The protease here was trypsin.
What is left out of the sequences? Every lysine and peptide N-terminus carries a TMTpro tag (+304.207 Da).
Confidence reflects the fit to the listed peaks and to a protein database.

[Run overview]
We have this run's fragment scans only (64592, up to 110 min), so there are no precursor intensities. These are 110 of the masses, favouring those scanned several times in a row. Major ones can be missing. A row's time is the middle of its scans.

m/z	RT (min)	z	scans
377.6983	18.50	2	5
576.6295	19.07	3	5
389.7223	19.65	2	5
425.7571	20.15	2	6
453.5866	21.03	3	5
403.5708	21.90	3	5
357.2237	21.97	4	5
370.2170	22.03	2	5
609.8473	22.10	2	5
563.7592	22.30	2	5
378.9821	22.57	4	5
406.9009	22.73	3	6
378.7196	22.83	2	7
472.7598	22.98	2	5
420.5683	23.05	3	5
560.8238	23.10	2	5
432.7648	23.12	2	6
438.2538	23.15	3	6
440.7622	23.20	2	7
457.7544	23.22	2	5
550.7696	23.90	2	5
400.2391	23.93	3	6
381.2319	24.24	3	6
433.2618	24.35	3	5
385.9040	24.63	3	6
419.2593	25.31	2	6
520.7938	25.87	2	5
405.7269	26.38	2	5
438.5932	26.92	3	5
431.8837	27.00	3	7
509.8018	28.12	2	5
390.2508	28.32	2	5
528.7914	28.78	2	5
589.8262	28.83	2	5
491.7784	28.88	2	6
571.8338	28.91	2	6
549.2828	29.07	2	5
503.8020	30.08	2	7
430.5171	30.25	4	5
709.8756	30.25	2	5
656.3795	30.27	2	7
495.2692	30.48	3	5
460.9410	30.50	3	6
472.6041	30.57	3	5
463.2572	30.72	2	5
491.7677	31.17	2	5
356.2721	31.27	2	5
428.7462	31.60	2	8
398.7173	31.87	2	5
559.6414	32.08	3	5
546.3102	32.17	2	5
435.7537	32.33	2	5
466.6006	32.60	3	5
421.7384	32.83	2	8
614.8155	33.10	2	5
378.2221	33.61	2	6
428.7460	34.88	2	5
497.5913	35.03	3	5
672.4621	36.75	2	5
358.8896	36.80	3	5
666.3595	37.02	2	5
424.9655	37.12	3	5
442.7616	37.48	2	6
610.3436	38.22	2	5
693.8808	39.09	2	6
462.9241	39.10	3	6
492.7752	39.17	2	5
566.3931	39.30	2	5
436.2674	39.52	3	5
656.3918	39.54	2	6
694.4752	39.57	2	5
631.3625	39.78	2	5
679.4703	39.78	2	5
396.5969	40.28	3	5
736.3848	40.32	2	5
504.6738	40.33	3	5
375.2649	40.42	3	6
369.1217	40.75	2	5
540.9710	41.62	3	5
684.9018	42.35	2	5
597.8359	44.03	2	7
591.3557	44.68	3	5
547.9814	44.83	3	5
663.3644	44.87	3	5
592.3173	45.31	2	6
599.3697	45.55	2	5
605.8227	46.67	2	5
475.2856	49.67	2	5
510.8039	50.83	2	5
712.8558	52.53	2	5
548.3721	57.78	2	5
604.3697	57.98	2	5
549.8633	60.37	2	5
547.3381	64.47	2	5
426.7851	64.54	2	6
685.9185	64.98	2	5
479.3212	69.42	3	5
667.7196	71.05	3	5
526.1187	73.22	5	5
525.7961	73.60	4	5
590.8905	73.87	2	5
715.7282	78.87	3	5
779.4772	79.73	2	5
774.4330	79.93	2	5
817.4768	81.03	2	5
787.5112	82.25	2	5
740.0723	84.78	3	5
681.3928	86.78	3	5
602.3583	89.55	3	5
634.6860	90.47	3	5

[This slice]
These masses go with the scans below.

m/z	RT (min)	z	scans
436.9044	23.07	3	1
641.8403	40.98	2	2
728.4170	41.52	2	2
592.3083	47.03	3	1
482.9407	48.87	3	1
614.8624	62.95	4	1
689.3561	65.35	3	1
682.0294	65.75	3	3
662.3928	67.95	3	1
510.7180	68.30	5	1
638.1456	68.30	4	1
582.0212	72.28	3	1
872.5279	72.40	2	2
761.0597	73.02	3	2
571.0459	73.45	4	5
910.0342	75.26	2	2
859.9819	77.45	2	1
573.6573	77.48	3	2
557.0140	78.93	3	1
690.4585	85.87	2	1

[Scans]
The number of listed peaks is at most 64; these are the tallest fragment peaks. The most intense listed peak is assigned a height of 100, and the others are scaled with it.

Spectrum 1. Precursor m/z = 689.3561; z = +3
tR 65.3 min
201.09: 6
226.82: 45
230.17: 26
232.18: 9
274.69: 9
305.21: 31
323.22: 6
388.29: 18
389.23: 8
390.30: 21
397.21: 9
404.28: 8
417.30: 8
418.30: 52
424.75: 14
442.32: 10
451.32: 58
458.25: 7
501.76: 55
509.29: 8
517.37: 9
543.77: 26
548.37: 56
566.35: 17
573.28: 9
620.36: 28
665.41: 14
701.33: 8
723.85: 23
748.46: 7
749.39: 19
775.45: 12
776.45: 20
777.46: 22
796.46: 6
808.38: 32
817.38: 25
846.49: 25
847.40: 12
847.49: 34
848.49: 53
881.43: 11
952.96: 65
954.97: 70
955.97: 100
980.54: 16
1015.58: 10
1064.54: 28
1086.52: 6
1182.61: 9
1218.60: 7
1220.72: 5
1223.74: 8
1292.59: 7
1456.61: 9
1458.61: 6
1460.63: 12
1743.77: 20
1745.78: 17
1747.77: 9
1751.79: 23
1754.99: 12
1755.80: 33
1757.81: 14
Rank 1: LSDEVTDSPMVDK and a sodium ion in place of a proton (+21.982 Da), position not fixed by the fragments
Match confidence: probable, 90%
Alternative assignments: n/a
Fragment matches: 451.32 is y1; 418.30 is b1; 305.21 is tag ion; 620.36 is b3; 723.85 is y10^2; 390.30 is a1; 749.39 is b4; 566.35 is y2; 980.54 is y6; 665.41 is y3; 1218.60 is y8; 796.46 is y4; 1086.52 is b7

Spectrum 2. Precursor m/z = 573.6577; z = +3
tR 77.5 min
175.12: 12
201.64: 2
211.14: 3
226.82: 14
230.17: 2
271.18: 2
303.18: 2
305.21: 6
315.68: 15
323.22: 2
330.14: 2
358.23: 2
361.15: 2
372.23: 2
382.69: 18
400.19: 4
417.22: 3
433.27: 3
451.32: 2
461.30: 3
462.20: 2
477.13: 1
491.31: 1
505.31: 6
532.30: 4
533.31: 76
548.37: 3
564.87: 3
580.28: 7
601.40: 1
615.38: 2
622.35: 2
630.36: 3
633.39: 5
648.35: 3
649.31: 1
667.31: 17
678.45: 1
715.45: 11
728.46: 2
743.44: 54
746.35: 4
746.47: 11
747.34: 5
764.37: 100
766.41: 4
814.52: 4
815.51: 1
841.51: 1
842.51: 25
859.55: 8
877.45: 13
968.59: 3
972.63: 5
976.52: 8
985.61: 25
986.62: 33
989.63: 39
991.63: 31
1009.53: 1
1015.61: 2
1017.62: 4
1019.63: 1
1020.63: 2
Rank 1: PMPIVIPSYNGAR
Match confidence: secure, 99%
Alternative assignments: n/a
Fragment matches: 764.37 is y7; 533.31 is b2; 743.44 is b4; 842.51 is b5; 382.69 is y7^2; 667.31 is y6; 877.45 is y8; 175.12 is y1; 715.45 is a4; 976.52 is y9; 580.28 is y5; 305.21 is tag ion; 505.31 is a2; 747.34 is y7-17; 746.35 is y7-18; 814.52 is a5; 400.19 is y4-17; 630.36 is b3; 211.14 is int(PI); 417.22 is y4; 462.20 is int(PSYN); 303.18 is y3; 649.31 is y6-18

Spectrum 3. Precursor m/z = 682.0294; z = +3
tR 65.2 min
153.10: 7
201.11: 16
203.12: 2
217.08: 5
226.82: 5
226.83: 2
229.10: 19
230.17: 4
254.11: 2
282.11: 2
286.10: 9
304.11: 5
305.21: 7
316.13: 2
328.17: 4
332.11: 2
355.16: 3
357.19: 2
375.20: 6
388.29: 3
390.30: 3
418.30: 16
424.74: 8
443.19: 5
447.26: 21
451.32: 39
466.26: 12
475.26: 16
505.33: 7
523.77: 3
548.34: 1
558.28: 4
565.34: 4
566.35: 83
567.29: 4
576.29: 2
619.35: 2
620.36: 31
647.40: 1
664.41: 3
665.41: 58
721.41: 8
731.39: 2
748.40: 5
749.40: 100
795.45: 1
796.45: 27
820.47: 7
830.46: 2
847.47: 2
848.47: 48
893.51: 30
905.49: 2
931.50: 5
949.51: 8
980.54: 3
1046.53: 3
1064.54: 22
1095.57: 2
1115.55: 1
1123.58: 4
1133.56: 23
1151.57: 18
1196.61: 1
Relative to scan 1, this peptide measures about 21.98 Da lighter. Recurring here: that scan's b1, b3, b4, y1, y2, y3, y4 and y6. Shifted by that mass: that scan's b7 to 1064.54, y8 to 1196.61.
Rank 1: LSDEVTDSPMVDK
Match confidence: secure, 99%
Alternative assignments: n/a
Fragment matches: 749.40 is b4; 566.35 is y2; 665.41 is y3; 848.47 is b5; 451.32 is y1; 620.36 is b3; 893.51 is y5; 796.45 is y4; 1133.56 is b8-18; 1064.54 is b7; 447.26 is y5^2; 229.10 is int(PM); 1151.57 is b8; 418.30 is b1; 201.11 is int(PM-28); 286.10 is int(TDS-18); 721.41 is a4; 949.51 is b6; 305.21 is tag ion; 820.47 is a5; 505.33 is b2; 217.08 is int(TD); 443.19 is int(PMVD); 931.50 is b6-18; 304.11 is int(TDS); 1123.58 is a8; 328.17 is int(PMV); 980.54 is y6; 390.30 is a1; 1046.53 is b7-18; 316.13 is int(SPM); 830.46 is b5-18; 1095.57 is y7; 332.11 is int(SDE); 731.39 is b4-18; 548.34 is y2-18; 647.40 is y3-18; 1196.61 is y8

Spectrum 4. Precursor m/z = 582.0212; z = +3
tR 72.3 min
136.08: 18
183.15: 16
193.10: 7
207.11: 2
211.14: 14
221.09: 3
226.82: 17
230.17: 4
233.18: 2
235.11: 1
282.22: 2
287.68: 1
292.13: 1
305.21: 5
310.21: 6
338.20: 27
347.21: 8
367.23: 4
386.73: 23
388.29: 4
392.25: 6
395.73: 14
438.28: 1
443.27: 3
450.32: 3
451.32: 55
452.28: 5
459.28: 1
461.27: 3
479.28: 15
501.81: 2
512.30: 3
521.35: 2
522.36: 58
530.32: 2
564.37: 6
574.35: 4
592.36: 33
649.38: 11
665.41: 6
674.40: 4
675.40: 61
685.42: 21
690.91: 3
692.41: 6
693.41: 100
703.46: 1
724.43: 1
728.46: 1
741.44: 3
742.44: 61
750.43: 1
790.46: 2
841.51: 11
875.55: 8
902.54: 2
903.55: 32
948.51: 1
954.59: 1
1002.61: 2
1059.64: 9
Rank 1: SSLTPLVGYAK
Match confidence: secure, 99%
Alternative assignments: n/a
Fragment matches: 693.41 is b4; 742.44 is y4; 675.40 is b4-18; 522.36 is y2; 451.32 is y1; 592.36 is b3; 903.55 is b6; 685.42 is y3; 136.08 is immonium Y; 183.15 is int(PL-28); 479.28 is b2; 211.14 is int(PL); 841.51 is y5; 1059.64 is b8; 875.55 is a6; 193.10 is int(GY-28); 564.37 is a3; 665.41 is a4; 310.21 is int(PLV); 392.25 is b1; 305.21 is tag ion; 367.23 is int(PLVG); 574.35 is b3-18; 221.09 is int(GY); 461.27 is b2-18; 1002.61 is b7; 207.11 is int(YA-28); 790.46 is b5; 292.13 is int(GYA); 235.11 is int(YA); 954.59 is y6; 724.43 is y4-18

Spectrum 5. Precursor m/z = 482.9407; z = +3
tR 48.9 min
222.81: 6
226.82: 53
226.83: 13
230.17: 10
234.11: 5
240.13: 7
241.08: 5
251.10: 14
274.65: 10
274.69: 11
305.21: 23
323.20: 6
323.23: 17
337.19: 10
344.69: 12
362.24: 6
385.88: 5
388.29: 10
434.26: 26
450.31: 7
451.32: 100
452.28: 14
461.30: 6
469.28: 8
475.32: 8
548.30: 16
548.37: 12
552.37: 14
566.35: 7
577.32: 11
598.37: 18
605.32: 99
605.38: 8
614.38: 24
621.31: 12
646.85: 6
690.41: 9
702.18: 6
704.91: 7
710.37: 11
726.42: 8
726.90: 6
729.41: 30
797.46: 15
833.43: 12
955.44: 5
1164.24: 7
Rank 1: ENGIDYK
Match confidence: secure, 99%
Alternative assignments: n/a
Fragment matches: 451.32 is y1; 605.32 is b3; 729.41 is y3; 434.26 is b1; 614.38 is y2; 305.21 is tag ion; 548.30 is b2; 833.43 is b5; 577.32 is a3

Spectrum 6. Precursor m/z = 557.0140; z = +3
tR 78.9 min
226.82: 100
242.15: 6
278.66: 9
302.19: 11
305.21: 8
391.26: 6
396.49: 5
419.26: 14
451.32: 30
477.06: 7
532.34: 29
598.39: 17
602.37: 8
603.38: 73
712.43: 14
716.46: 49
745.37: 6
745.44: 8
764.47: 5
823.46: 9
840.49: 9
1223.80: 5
Rank 1: NIAIIQNFK
Match confidence: secure, 99%
Alternative assignments: n/a
Fragment matches: 603.38 is b3; 716.46 is b4; 451.32 is y1; 532.34 is b2; 598.39 is y2; 419.26 is b1; 712.43 is y3; 823.46 is y4-17; 840.49 is y4; 305.21 is tag ion; 242.15 is int(IQ)

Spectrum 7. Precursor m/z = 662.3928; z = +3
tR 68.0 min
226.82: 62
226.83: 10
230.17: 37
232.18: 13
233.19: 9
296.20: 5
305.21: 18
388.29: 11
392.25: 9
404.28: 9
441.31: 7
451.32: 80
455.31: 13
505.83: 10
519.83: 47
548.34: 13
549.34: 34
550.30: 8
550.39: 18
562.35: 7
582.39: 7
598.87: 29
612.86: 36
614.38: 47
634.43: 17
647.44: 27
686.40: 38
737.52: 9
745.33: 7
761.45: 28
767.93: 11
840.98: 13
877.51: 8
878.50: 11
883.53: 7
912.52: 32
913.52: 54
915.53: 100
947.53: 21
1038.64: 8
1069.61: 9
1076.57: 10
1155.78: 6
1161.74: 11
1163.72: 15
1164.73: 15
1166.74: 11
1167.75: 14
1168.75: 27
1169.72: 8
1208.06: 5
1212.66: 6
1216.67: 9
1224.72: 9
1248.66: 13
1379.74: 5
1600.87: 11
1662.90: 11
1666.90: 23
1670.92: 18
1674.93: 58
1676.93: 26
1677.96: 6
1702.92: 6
Rank 1: KTAEWFYK
Match confidence: secure, 99%
Alternative assignments: n/a
Fragment matches: 451.32 is y1; 614.38 is y2; 519.83 is b4^2; 686.40 is b6^2; 612.86 is b5^2; 761.45 is y3; 947.53 is y4; 305.21 is tag ion; 455.31 is b3^2; 1248.66 is y7; 767.93 is b7^2; 1076.57 is y5; 1224.72 is b5; 737.52 is b1; 1038.64 is b4

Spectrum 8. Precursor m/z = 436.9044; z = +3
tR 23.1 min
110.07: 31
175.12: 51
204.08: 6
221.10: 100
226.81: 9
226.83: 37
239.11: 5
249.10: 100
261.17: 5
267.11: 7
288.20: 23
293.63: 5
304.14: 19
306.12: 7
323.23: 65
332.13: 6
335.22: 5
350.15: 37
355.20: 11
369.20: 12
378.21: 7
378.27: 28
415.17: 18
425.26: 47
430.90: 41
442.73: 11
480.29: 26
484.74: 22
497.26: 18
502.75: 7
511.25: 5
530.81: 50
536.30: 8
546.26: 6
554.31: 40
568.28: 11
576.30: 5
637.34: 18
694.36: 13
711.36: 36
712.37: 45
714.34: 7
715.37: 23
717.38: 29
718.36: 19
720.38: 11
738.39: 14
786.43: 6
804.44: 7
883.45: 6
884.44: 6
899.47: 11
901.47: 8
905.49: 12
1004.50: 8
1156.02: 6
Rank 1: EHTT(-h2o)EHLR
Match confidence: probable, 85%
Alternative assignments: n/a
Fragment matches: 175.12 is y1; 425.26 is y3; 430.90 is prec-18^3; 554.31 is y4; 350.15 is int(T(-h2o)EH); 110.07 is immonium H; 288.20 is y2; 637.34 is y5; 738.39 is y6; 369.20 is b4-18^2; 720.38 is y6-18; 442.73 is b5^2; 536.30 is y4-18; 378.21 is b4^2; 332.13 is int(T(-h2o)EH-18); 884.44 is b5; 511.25 is b6^2

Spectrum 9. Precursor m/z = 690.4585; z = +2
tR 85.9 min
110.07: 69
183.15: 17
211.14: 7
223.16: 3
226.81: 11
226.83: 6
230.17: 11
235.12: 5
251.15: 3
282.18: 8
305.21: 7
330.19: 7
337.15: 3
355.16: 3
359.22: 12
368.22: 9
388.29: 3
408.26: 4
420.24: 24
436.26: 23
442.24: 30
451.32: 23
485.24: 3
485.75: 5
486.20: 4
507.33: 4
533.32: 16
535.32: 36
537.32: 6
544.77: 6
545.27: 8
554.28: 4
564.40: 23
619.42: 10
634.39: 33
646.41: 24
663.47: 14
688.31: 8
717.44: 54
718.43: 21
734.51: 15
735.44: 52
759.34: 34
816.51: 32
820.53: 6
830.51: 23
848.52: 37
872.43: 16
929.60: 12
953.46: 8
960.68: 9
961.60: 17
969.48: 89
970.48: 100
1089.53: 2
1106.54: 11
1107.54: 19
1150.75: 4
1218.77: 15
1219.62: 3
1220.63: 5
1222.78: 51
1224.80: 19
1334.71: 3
Rank 1: DLLAVLK
Match confidence: secure, 98%
Alternative assignments: n/a
Fragment matches: 717.44 is b4; 816.51 is b5; 420.24 is b1; 646.41 is b3; 451.32 is y1; 564.40 is y2; 533.32 is b2; 734.51 is y4; 663.47 is y3; 929.60 is b6; 960.68 is y6; 305.21 is tag ion

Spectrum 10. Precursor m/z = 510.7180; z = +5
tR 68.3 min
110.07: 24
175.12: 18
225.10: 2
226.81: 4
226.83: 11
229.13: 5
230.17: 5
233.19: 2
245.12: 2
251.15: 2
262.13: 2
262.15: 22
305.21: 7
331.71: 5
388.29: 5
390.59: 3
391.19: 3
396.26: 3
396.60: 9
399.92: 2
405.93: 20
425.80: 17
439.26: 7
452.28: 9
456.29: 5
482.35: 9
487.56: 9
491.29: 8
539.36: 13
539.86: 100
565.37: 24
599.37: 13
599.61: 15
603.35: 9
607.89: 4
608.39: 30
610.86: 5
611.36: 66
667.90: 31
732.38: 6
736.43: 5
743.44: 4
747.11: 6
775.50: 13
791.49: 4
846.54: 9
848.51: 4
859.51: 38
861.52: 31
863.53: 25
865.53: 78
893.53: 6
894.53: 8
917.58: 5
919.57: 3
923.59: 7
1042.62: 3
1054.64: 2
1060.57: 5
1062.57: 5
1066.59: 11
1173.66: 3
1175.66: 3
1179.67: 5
Rank 1: LKLDHLGKEVLESR
Match confidence: secure, 99%
Alternative assignments: n/a
Fragment matches: 539.86 is b4^2; 611.36 is y8^2; 667.90 is y9^2; 608.39 is b5^2; 110.07 is immonium H; 262.15 is y2; 405.93 is b5^3; 175.12 is y1; 425.80 is b2^2; 482.35 is b3^2; 603.35 is y5; 491.29 is y10^3; 305.21 is tag ion; 732.38 is y6; 736.43 is y10^2; 391.19 is y3; 245.12 is y2-17; 251.15 is int(HL)

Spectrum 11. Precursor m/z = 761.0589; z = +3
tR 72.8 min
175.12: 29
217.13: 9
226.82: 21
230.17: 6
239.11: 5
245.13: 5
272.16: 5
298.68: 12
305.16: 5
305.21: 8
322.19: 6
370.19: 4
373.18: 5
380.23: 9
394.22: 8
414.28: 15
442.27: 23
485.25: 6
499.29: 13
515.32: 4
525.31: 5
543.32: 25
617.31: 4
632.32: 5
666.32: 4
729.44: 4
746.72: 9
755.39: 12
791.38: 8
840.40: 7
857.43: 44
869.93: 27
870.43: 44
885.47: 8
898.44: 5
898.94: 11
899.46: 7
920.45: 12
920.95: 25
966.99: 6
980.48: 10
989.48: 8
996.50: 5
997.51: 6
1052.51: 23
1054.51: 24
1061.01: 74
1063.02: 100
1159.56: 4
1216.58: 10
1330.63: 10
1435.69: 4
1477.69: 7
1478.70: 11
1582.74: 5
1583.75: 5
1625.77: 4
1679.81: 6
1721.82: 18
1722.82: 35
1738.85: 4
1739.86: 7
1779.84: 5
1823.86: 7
Rank 1: HTPFFNGYRPQFYFR
Match confidence: secure, 99%
Alternative assignments: n/a
Fragment matches: 870.43 is y13^2 isotope; 857.43 is y6; 1722.82 is y13-17 isotope; 175.12 is y1; 869.93 is y13^2; 920.95 is y14^2 isotope; 543.32 is b2; 442.27 is b1; 1721.82 is y13-17; 414.28 is a1; 755.39 is prec-17^3; 920.45 is y14^2; 1478.70 is y11-17 isotope; 1216.58 is y9-17; 1330.63 is y10-17; 980.48 is b13^2; 394.22 is b4^2; 305.21 is tag ion; 1477.69 is y11-17; 840.40 is y6-17; 1739.86 is y13 isotope; 322.19 is y2; 485.25 is y3; 997.51 is y7-17 isotope; 305.16 is y2-17; 632.32 is y4; 996.50 is y7-17; 272.16 is b2^2; 525.31 is b2-18; 373.18 is int(PQF); 1159.56 is y8-17; 1738.85 is y13; 617.31 is y9^2; 515.32 is a2

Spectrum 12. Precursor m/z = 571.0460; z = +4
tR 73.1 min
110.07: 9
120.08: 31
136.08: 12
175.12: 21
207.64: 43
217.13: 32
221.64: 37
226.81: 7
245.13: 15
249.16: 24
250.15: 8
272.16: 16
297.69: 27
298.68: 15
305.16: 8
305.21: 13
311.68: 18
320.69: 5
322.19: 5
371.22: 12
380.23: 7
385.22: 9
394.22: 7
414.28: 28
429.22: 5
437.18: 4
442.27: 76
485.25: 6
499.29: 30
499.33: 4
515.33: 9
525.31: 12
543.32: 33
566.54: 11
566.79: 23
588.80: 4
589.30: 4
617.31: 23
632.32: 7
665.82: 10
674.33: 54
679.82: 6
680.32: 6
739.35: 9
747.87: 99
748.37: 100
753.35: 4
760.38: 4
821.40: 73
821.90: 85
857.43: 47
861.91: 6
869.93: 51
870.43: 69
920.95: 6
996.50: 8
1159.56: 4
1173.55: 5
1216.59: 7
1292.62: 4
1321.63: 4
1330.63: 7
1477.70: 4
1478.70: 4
Same neutral mass as scan 11, in a different charge state and at about the same time. Recurring here: scan 11's b4^2, y1, y2, y3, y4, y6, y9^2 and y13^2.
Rank 1: HTPFFNGYRPQFYFR
Match confidence: secure, 99%
Alternative assignments: n/a
Fragment matches: 748.37 is y11^2 isotope; 747.87 is y11^2; 821.90 is y12^2 isotope; 442.27 is b1; 821.40 is y12^2; 870.43 is y13^2 isotope; 674.33 is y10^2; 869.93 is y13^2; 857.43 is y6; 221.64 is b1^2; 543.32 is b2; 217.13 is int(PF-28); 120.08 is immonium F; 414.28 is a1; 617.31 is y9^2; 566.79 is prec-17^4; 175.12 is y1; 311.68 is b3-18^2; 272.16 is b2^2; 245.13 is int(PF); 305.21 is tag ion; 525.31 is b2-18; 136.08 is immonium Y; 566.54 is prec-18^4; 665.82 is y10-17^2; 739.35 is y11-17^2; 385.22 is b4-18^2; 110.07 is immonium H; 515.33 is a2; 996.50 is y7-17; 305.16 is y2-17; 632.32 is y4; 394.22 is b4^2; 1330.63 is y10-17; 1216.59 is y9-17; 485.25 is y3; 322.19 is y2; 320.69 is b3^2; 429.22 is y6^2; 1159.56 is y8-17; 589.30 is y8^2 isotope; 588.80 is y8^2; 1478.70 is y11-17 isotope; 1477.70 is y11-17; 760.38 is y5

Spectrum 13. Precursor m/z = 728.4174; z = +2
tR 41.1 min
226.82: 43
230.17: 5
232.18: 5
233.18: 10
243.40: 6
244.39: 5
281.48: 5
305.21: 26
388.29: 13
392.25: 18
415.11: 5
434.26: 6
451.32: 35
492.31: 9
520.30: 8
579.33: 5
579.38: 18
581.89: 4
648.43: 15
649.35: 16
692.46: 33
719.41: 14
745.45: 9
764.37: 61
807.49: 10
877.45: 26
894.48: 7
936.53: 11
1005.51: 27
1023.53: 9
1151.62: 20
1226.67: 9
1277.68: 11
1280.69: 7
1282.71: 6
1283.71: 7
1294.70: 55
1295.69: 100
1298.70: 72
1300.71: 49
Rank 1: SQEDLQK
Match confidence: secure, 99%
Alternative assignments: n/a
Fragment matches: 764.37 is b4; 451.32 is y1; 692.46 is y3; 1005.51 is b6; 877.45 is b5; 305.21 is tag ion; 392.25 is b1; 579.38 is y2; 649.35 is b3; 719.41 is prec-18^2; 936.53 is y5; 807.49 is y4; 492.31 is a2; 520.30 is b2

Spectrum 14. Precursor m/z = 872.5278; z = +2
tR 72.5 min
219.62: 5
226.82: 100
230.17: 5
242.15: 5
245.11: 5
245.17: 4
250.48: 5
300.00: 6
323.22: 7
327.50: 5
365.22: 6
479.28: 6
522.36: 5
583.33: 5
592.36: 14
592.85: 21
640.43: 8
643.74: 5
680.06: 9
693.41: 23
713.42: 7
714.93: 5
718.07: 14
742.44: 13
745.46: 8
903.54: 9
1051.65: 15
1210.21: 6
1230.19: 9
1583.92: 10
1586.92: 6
Same neutral mass as scan 4, at another charge and at about the same time. Recurring here: that scan's b2, b3, b4, b6, y2 and y4.
Rank 1: SSLTPLVGYAK
Match confidence: secure, 99%
Alternative assignments: n/a
Fragment matches: 693.41 is b4; 1051.65 is y7; 592.36 is b3; 742.44 is y4; 903.54 is b6; 479.28 is b2; 522.36 is y2

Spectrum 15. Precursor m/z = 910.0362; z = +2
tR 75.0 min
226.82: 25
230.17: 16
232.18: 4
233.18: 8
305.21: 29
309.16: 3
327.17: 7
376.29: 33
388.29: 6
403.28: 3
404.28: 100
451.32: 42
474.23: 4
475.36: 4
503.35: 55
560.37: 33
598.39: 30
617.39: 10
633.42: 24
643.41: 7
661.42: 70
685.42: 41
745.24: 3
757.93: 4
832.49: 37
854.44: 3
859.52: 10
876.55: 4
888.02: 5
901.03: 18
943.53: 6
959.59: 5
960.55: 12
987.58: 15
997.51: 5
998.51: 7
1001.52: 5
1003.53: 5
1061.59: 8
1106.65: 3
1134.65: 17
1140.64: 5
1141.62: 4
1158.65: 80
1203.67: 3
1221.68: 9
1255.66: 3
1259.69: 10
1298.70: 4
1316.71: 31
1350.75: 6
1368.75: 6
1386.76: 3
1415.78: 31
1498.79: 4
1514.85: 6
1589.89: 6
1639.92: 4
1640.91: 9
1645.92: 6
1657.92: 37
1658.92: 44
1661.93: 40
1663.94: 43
Rank 1: VVGTPTQFSFK
Match confidence: secure, 99%
Alternative assignments: n/a
Fragment matches: 404.28 is b1; 1158.65 is y7; 661.42 is b4; 503.35 is b2; 451.32 is y1; 685.42 is y3; 832.49 is y4; 376.29 is a1; 560.37 is b3; 1415.78 is y10; 1316.71 is y9; 598.39 is y2; 305.21 is tag ion; 633.42 is a4; 901.03 is prec-18^2; 1134.65 is b8; 987.58 is b7; 960.55 is y5; 1259.69 is y8; 859.52 is b6; 1221.68 is b9; 1061.59 is y6; 643.41 is b4-18; 327.17 is int(PTQ); 1350.75 is b10-18; 1368.75 is b10; 943.53 is y5-17; 1140.64 is y7-18; 959.59 is a7; 1298.70 is y9-18; 1141.62 is y7-17; 475.36 is a2; 474.23 is int(PTQF); 1106.65 is a8; 309.16 is int(PTQ-18); 1203.67 is b9-18

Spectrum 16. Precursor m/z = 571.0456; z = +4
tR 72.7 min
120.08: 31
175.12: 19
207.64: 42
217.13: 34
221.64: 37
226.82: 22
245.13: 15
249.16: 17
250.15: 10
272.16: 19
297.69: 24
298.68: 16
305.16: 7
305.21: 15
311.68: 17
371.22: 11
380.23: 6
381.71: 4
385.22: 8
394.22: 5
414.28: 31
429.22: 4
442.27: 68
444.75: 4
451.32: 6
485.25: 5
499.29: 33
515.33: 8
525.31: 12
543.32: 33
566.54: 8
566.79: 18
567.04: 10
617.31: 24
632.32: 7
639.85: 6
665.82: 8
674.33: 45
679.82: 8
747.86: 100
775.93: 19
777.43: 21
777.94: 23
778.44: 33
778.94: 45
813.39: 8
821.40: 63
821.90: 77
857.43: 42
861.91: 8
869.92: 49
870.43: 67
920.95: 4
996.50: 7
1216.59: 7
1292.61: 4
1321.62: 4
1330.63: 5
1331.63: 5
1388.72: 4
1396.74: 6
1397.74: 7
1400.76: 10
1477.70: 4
Same neutral mass as scan 11, in a different charge state and at about the same time. The peaks in common include scan 11's b2^2, b4^2, y1, y3, y4, y6, y9^2 and y13^2.
Rank 1: HTPFFNGYRPQFYFR
Match confidence: secure, 99%
Alternative assignments: n/a
Fragment matches: 747.86 is y11^2; 821.90 is y12^2 isotope; 442.27 is b1; 870.43 is y13^2 isotope; 821.40 is y12^2; 869.92 is y13^2; 674.33 is y10^2; 857.43 is y6; 221.64 is b1^2; 217.13 is int(PF-28); 543.32 is b2; 120.08 is immonium F; 414.28 is a1; 617.31 is y9^2; 175.12 is y1; 272.16 is b2^2; 566.79 is prec-17^4; 311.68 is b3-18^2; 305.21 is tag ion; 245.13 is int(PF); 525.31 is b2-18; 567.04 is prec-17^4 isotope; 665.82 is y10-17^2; 566.54 is prec-18^4; 515.33 is a2; 385.22 is b4-18^2; 1216.59 is y9-17; 996.50 is y7-17; 305.16 is y2-17; 632.32 is y4; 394.22 is b4^2; 485.25 is y3; 1331.63 is y10-17 isotope; 1330.63 is y10-17; 1477.70 is y11-17; 429.22 is y6^2

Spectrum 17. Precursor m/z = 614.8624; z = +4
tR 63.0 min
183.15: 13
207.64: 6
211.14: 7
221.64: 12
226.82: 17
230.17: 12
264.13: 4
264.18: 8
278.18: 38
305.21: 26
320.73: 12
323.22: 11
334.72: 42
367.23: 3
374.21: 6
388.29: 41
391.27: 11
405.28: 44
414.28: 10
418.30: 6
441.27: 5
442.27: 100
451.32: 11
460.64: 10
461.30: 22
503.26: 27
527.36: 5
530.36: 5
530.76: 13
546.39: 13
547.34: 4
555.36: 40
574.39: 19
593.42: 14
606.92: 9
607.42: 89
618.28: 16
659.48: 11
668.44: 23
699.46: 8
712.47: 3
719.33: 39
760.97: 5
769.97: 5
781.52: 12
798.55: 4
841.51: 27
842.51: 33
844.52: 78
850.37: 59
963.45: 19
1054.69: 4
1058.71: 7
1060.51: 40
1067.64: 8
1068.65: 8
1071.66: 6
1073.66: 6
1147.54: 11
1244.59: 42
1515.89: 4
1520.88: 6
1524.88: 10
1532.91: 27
Rank 1: HILLKPSPIMTDQQAR
Match confidence: probable, 90%
Alternative assignments: n/a
Fragment matches: 442.27 is b1; 607.42 is b5^2; 405.28 is b5^3; 334.72 is b3^2; 555.36 is b2; 278.18 is b2^2; 305.21 is tag ion; 668.44 is b3; 781.52 is b4; 221.64 is b1^2; 659.48 is int(LLK); 391.27 is b4^2; 414.28 is a1; 699.46 is b7^2; 374.21 is y3; 527.36 is a2

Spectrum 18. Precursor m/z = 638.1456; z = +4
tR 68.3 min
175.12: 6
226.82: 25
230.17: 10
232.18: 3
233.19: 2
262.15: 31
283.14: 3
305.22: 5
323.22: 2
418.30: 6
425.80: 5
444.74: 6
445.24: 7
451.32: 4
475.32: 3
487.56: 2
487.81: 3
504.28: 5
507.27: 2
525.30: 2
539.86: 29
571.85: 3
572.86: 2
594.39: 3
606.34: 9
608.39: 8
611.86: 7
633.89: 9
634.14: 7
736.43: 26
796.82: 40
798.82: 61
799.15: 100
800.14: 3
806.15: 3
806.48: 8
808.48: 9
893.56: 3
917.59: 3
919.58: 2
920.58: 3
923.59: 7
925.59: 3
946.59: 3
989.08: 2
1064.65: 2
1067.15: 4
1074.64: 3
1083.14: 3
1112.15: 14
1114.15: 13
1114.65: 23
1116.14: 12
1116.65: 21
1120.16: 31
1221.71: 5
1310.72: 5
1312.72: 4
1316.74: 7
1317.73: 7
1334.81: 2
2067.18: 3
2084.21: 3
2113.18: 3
Same neutral mass as scan 10, at another charge and at about the same time. Shared peaks include scan 10's b2^2, b4^2, b5^2, y1, y2 and y10^2.
Rank 1: LKLDHLGKEVLESR
Match confidence: secure, 99%
Alternative assignments: n/a
Fragment matches: 262.15 is y2; 539.86 is b4^2; 736.43 is y10^2; 633.89 is prec-17^4; 608.39 is b5^2; 634.14 is prec-17^4 isotope; 175.12 is y1; 418.30 is b1; 1221.71 is y8; 425.80 is b2^2; 504.28 is y4; 305.22 is tag ion; 1334.81 is y9

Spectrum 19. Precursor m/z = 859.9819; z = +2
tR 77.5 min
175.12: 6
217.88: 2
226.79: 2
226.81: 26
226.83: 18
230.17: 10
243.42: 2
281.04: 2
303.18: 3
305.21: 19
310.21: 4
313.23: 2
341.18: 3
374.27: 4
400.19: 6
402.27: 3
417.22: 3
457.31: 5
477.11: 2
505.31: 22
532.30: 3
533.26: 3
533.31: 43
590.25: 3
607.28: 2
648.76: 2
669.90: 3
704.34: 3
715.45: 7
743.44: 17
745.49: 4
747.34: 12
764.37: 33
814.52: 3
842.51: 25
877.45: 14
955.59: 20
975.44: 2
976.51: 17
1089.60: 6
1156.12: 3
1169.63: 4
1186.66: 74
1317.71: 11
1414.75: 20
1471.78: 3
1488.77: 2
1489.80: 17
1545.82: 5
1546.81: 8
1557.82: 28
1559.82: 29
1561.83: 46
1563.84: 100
Same neutral mass as scan 2, at another charge and at about the same time. Recurring here: scan 2's b4, b5, y1, y3, y4, y7, y8 and y9.
Rank 1: PMPIVIPSYNGAR
Match confidence: secure, 99%
Alternative assignments: n/a
Fragment matches: 1186.66 is y11; 533.31 is b2; 764.37 is y7; 842.51 is b5; 505.31 is a2; 955.59 is b6; 305.21 is tag ion; 976.51 is y9; 743.44 is b4; 877.45 is y8; 747.34 is y7-17; 715.45 is a4; 1089.60 is y10; 175.12 is y1; 400.19 is y4-17; 374.27 is a1; 310.21 is int(PIV); 1169.63 is y11-17; 814.52 is a5; 303.18 is y3; 590.25 is int(PSYNGA); 417.22 is y4; 402.27 is b1

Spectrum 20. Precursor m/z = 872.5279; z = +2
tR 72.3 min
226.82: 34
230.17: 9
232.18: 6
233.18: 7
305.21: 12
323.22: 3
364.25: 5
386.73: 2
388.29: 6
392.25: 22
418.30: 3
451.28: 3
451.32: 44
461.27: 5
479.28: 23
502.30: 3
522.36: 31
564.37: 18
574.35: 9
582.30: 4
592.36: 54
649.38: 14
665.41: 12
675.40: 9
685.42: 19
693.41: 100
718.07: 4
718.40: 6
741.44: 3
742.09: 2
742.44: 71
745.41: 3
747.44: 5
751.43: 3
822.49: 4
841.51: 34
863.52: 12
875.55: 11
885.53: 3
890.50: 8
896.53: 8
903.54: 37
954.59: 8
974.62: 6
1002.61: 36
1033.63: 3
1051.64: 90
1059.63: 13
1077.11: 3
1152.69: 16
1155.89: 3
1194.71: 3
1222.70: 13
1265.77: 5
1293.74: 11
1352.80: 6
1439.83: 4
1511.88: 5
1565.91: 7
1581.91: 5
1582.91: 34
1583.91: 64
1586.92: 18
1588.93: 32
The same precursor as scan 14 and at about the same time. Shared peaks include scan 14's b2, b3, b4, b6, y2, y4 and y7.
Rank 1: SSLTPLVGYAK
Match confidence: secure, 99%
Alternative assignments: n/a
Fragment matches: 693.41 is b4; 1051.64 is y7; 742.44 is y4; 592.36 is b3; 451.32 is y1; 903.54 is b6; 1002.61 is b7; 841.51 is y5; 522.36 is y2; 479.28 is b2; 392.25 is b1; 685.42 is y3; 564.37 is a3; 1152.69 is y8; 1059.63 is b8; 1222.70 is b9; 305.21 is tag ion; 863.52 is prec-18^2; 665.41 is a4; 875.55 is a6; 1293.74 is b10; 675.40 is b4-18; 574.35 is b3-18; 954.59 is y6; 1352.80 is y10; 974.62 is a7; 461.27 is b2-18; 364.25 is a1; 1265.77 is y9; 885.53 is b6-18; 451.28 is a2; 1194.71 is a9

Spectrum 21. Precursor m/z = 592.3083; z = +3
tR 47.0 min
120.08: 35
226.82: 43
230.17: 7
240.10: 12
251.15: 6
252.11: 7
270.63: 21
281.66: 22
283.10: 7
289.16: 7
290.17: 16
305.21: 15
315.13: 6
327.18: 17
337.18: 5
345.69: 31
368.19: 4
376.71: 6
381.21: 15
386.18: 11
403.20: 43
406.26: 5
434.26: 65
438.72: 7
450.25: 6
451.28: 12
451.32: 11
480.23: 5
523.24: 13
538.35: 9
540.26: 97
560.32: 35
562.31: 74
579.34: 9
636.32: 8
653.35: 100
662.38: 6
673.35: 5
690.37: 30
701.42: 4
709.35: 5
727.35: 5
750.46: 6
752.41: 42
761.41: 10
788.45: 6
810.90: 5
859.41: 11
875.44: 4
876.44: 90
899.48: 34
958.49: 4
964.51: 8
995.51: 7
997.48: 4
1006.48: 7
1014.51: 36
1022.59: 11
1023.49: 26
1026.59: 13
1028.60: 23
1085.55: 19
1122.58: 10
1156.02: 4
Rank 1: EQQADFVLHNNR
Match confidence: secure, 99%
Alternative assignments: n/a
Fragment matches: 653.35 is y5; 540.26 is y4; 876.44 is b5; 562.31 is b2; 434.26 is b1; 403.20 is y3; 752.41 is y6; 1014.51 is y8; 120.08 is immonium F; 899.48 is y7; 690.37 is b3; 270.63 is y4^2; 1085.55 is y9; 327.18 is y5^2; 305.21 is tag ion; 523.24 is y4-17; 859.41 is b5-17; 386.18 is y3-17; 1122.58 is b7; 761.41 is b4; 636.32 is y5-17; 289.16 is y2; 252.11 is int(HN); 1006.48 is b6-17; 251.15 is int(LH); 662.38 is a3; 315.13 is int(QAD); 376.71 is y6^2; 450.25 is y7^2; 406.26 is a1; 673.35 is b3-17; 997.48 is y8-17

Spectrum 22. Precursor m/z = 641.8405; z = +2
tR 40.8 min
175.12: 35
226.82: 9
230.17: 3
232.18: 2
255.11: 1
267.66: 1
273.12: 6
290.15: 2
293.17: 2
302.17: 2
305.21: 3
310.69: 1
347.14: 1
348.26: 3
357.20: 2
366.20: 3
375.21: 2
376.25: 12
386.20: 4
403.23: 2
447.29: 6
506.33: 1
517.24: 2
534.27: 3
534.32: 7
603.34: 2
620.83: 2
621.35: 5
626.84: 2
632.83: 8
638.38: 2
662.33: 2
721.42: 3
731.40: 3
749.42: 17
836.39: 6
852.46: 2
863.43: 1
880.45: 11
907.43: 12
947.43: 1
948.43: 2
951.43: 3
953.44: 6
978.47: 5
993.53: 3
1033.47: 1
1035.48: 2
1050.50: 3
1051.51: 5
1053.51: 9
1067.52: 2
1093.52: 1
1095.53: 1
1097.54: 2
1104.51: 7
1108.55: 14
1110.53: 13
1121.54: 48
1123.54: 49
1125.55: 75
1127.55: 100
Rank 1: AASSQMLDR
Match confidence: secure, 99%
Alternative assignments: n/a
Fragment matches: 175.12 is y1; 749.42 is b5; 1108.55 is b8; 376.25 is b1; 907.43 is y8; 880.45 is b6; 632.83 is prec-18^2; 534.32 is b3; 447.29 is b2; 836.39 is y7; 273.12 is y2-17; 621.35 is b4; 386.20 is y3-17; 534.27 is y4; 993.53 is b7; 731.40 is b5-18; 348.26 is a1; 305.21 is tag ion; 721.42 is a5; 662.33 is y5; 290.15 is y2; 403.23 is y3; 603.34 is b4-18; 852.46 is a6; 517.24 is y4-17; 347.14 is int(SQM); 863.43 is b6-17; 506.33 is a3

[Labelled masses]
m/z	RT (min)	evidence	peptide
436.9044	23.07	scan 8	EHTT(-h2o)EHLR
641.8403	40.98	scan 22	AASSQMLDR
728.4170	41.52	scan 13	SQEDLQK
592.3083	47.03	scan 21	EQQADFVLHNNR
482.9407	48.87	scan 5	ENGIDYK
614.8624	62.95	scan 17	HILLKPSPIMTDQQAR
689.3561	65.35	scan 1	LSDEVTDSPMVDK, carrying a sodium ion in place of a proton (+21.982 Da) at an undetermined site
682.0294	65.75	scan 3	LSDEVTDSPMVDK
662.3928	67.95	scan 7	KTAEWFYK
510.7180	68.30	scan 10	LKLDHLGKEVLESR
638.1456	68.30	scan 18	LKLDHLGKEVLESR
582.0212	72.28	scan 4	SSLTPLVGYAK
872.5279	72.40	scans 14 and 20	SSLTPLVGYAK
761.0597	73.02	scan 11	HTPFFNGYRPQFYFR
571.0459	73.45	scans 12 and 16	HTPFFNGYRPQFYFR
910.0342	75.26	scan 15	VVGTPTQFSFK
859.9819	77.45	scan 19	PMPIVIPSYNGAR
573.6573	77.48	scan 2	PMPIVIPSYNGAR
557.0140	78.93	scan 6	NIAIIQNFK
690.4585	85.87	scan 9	DLLAVLK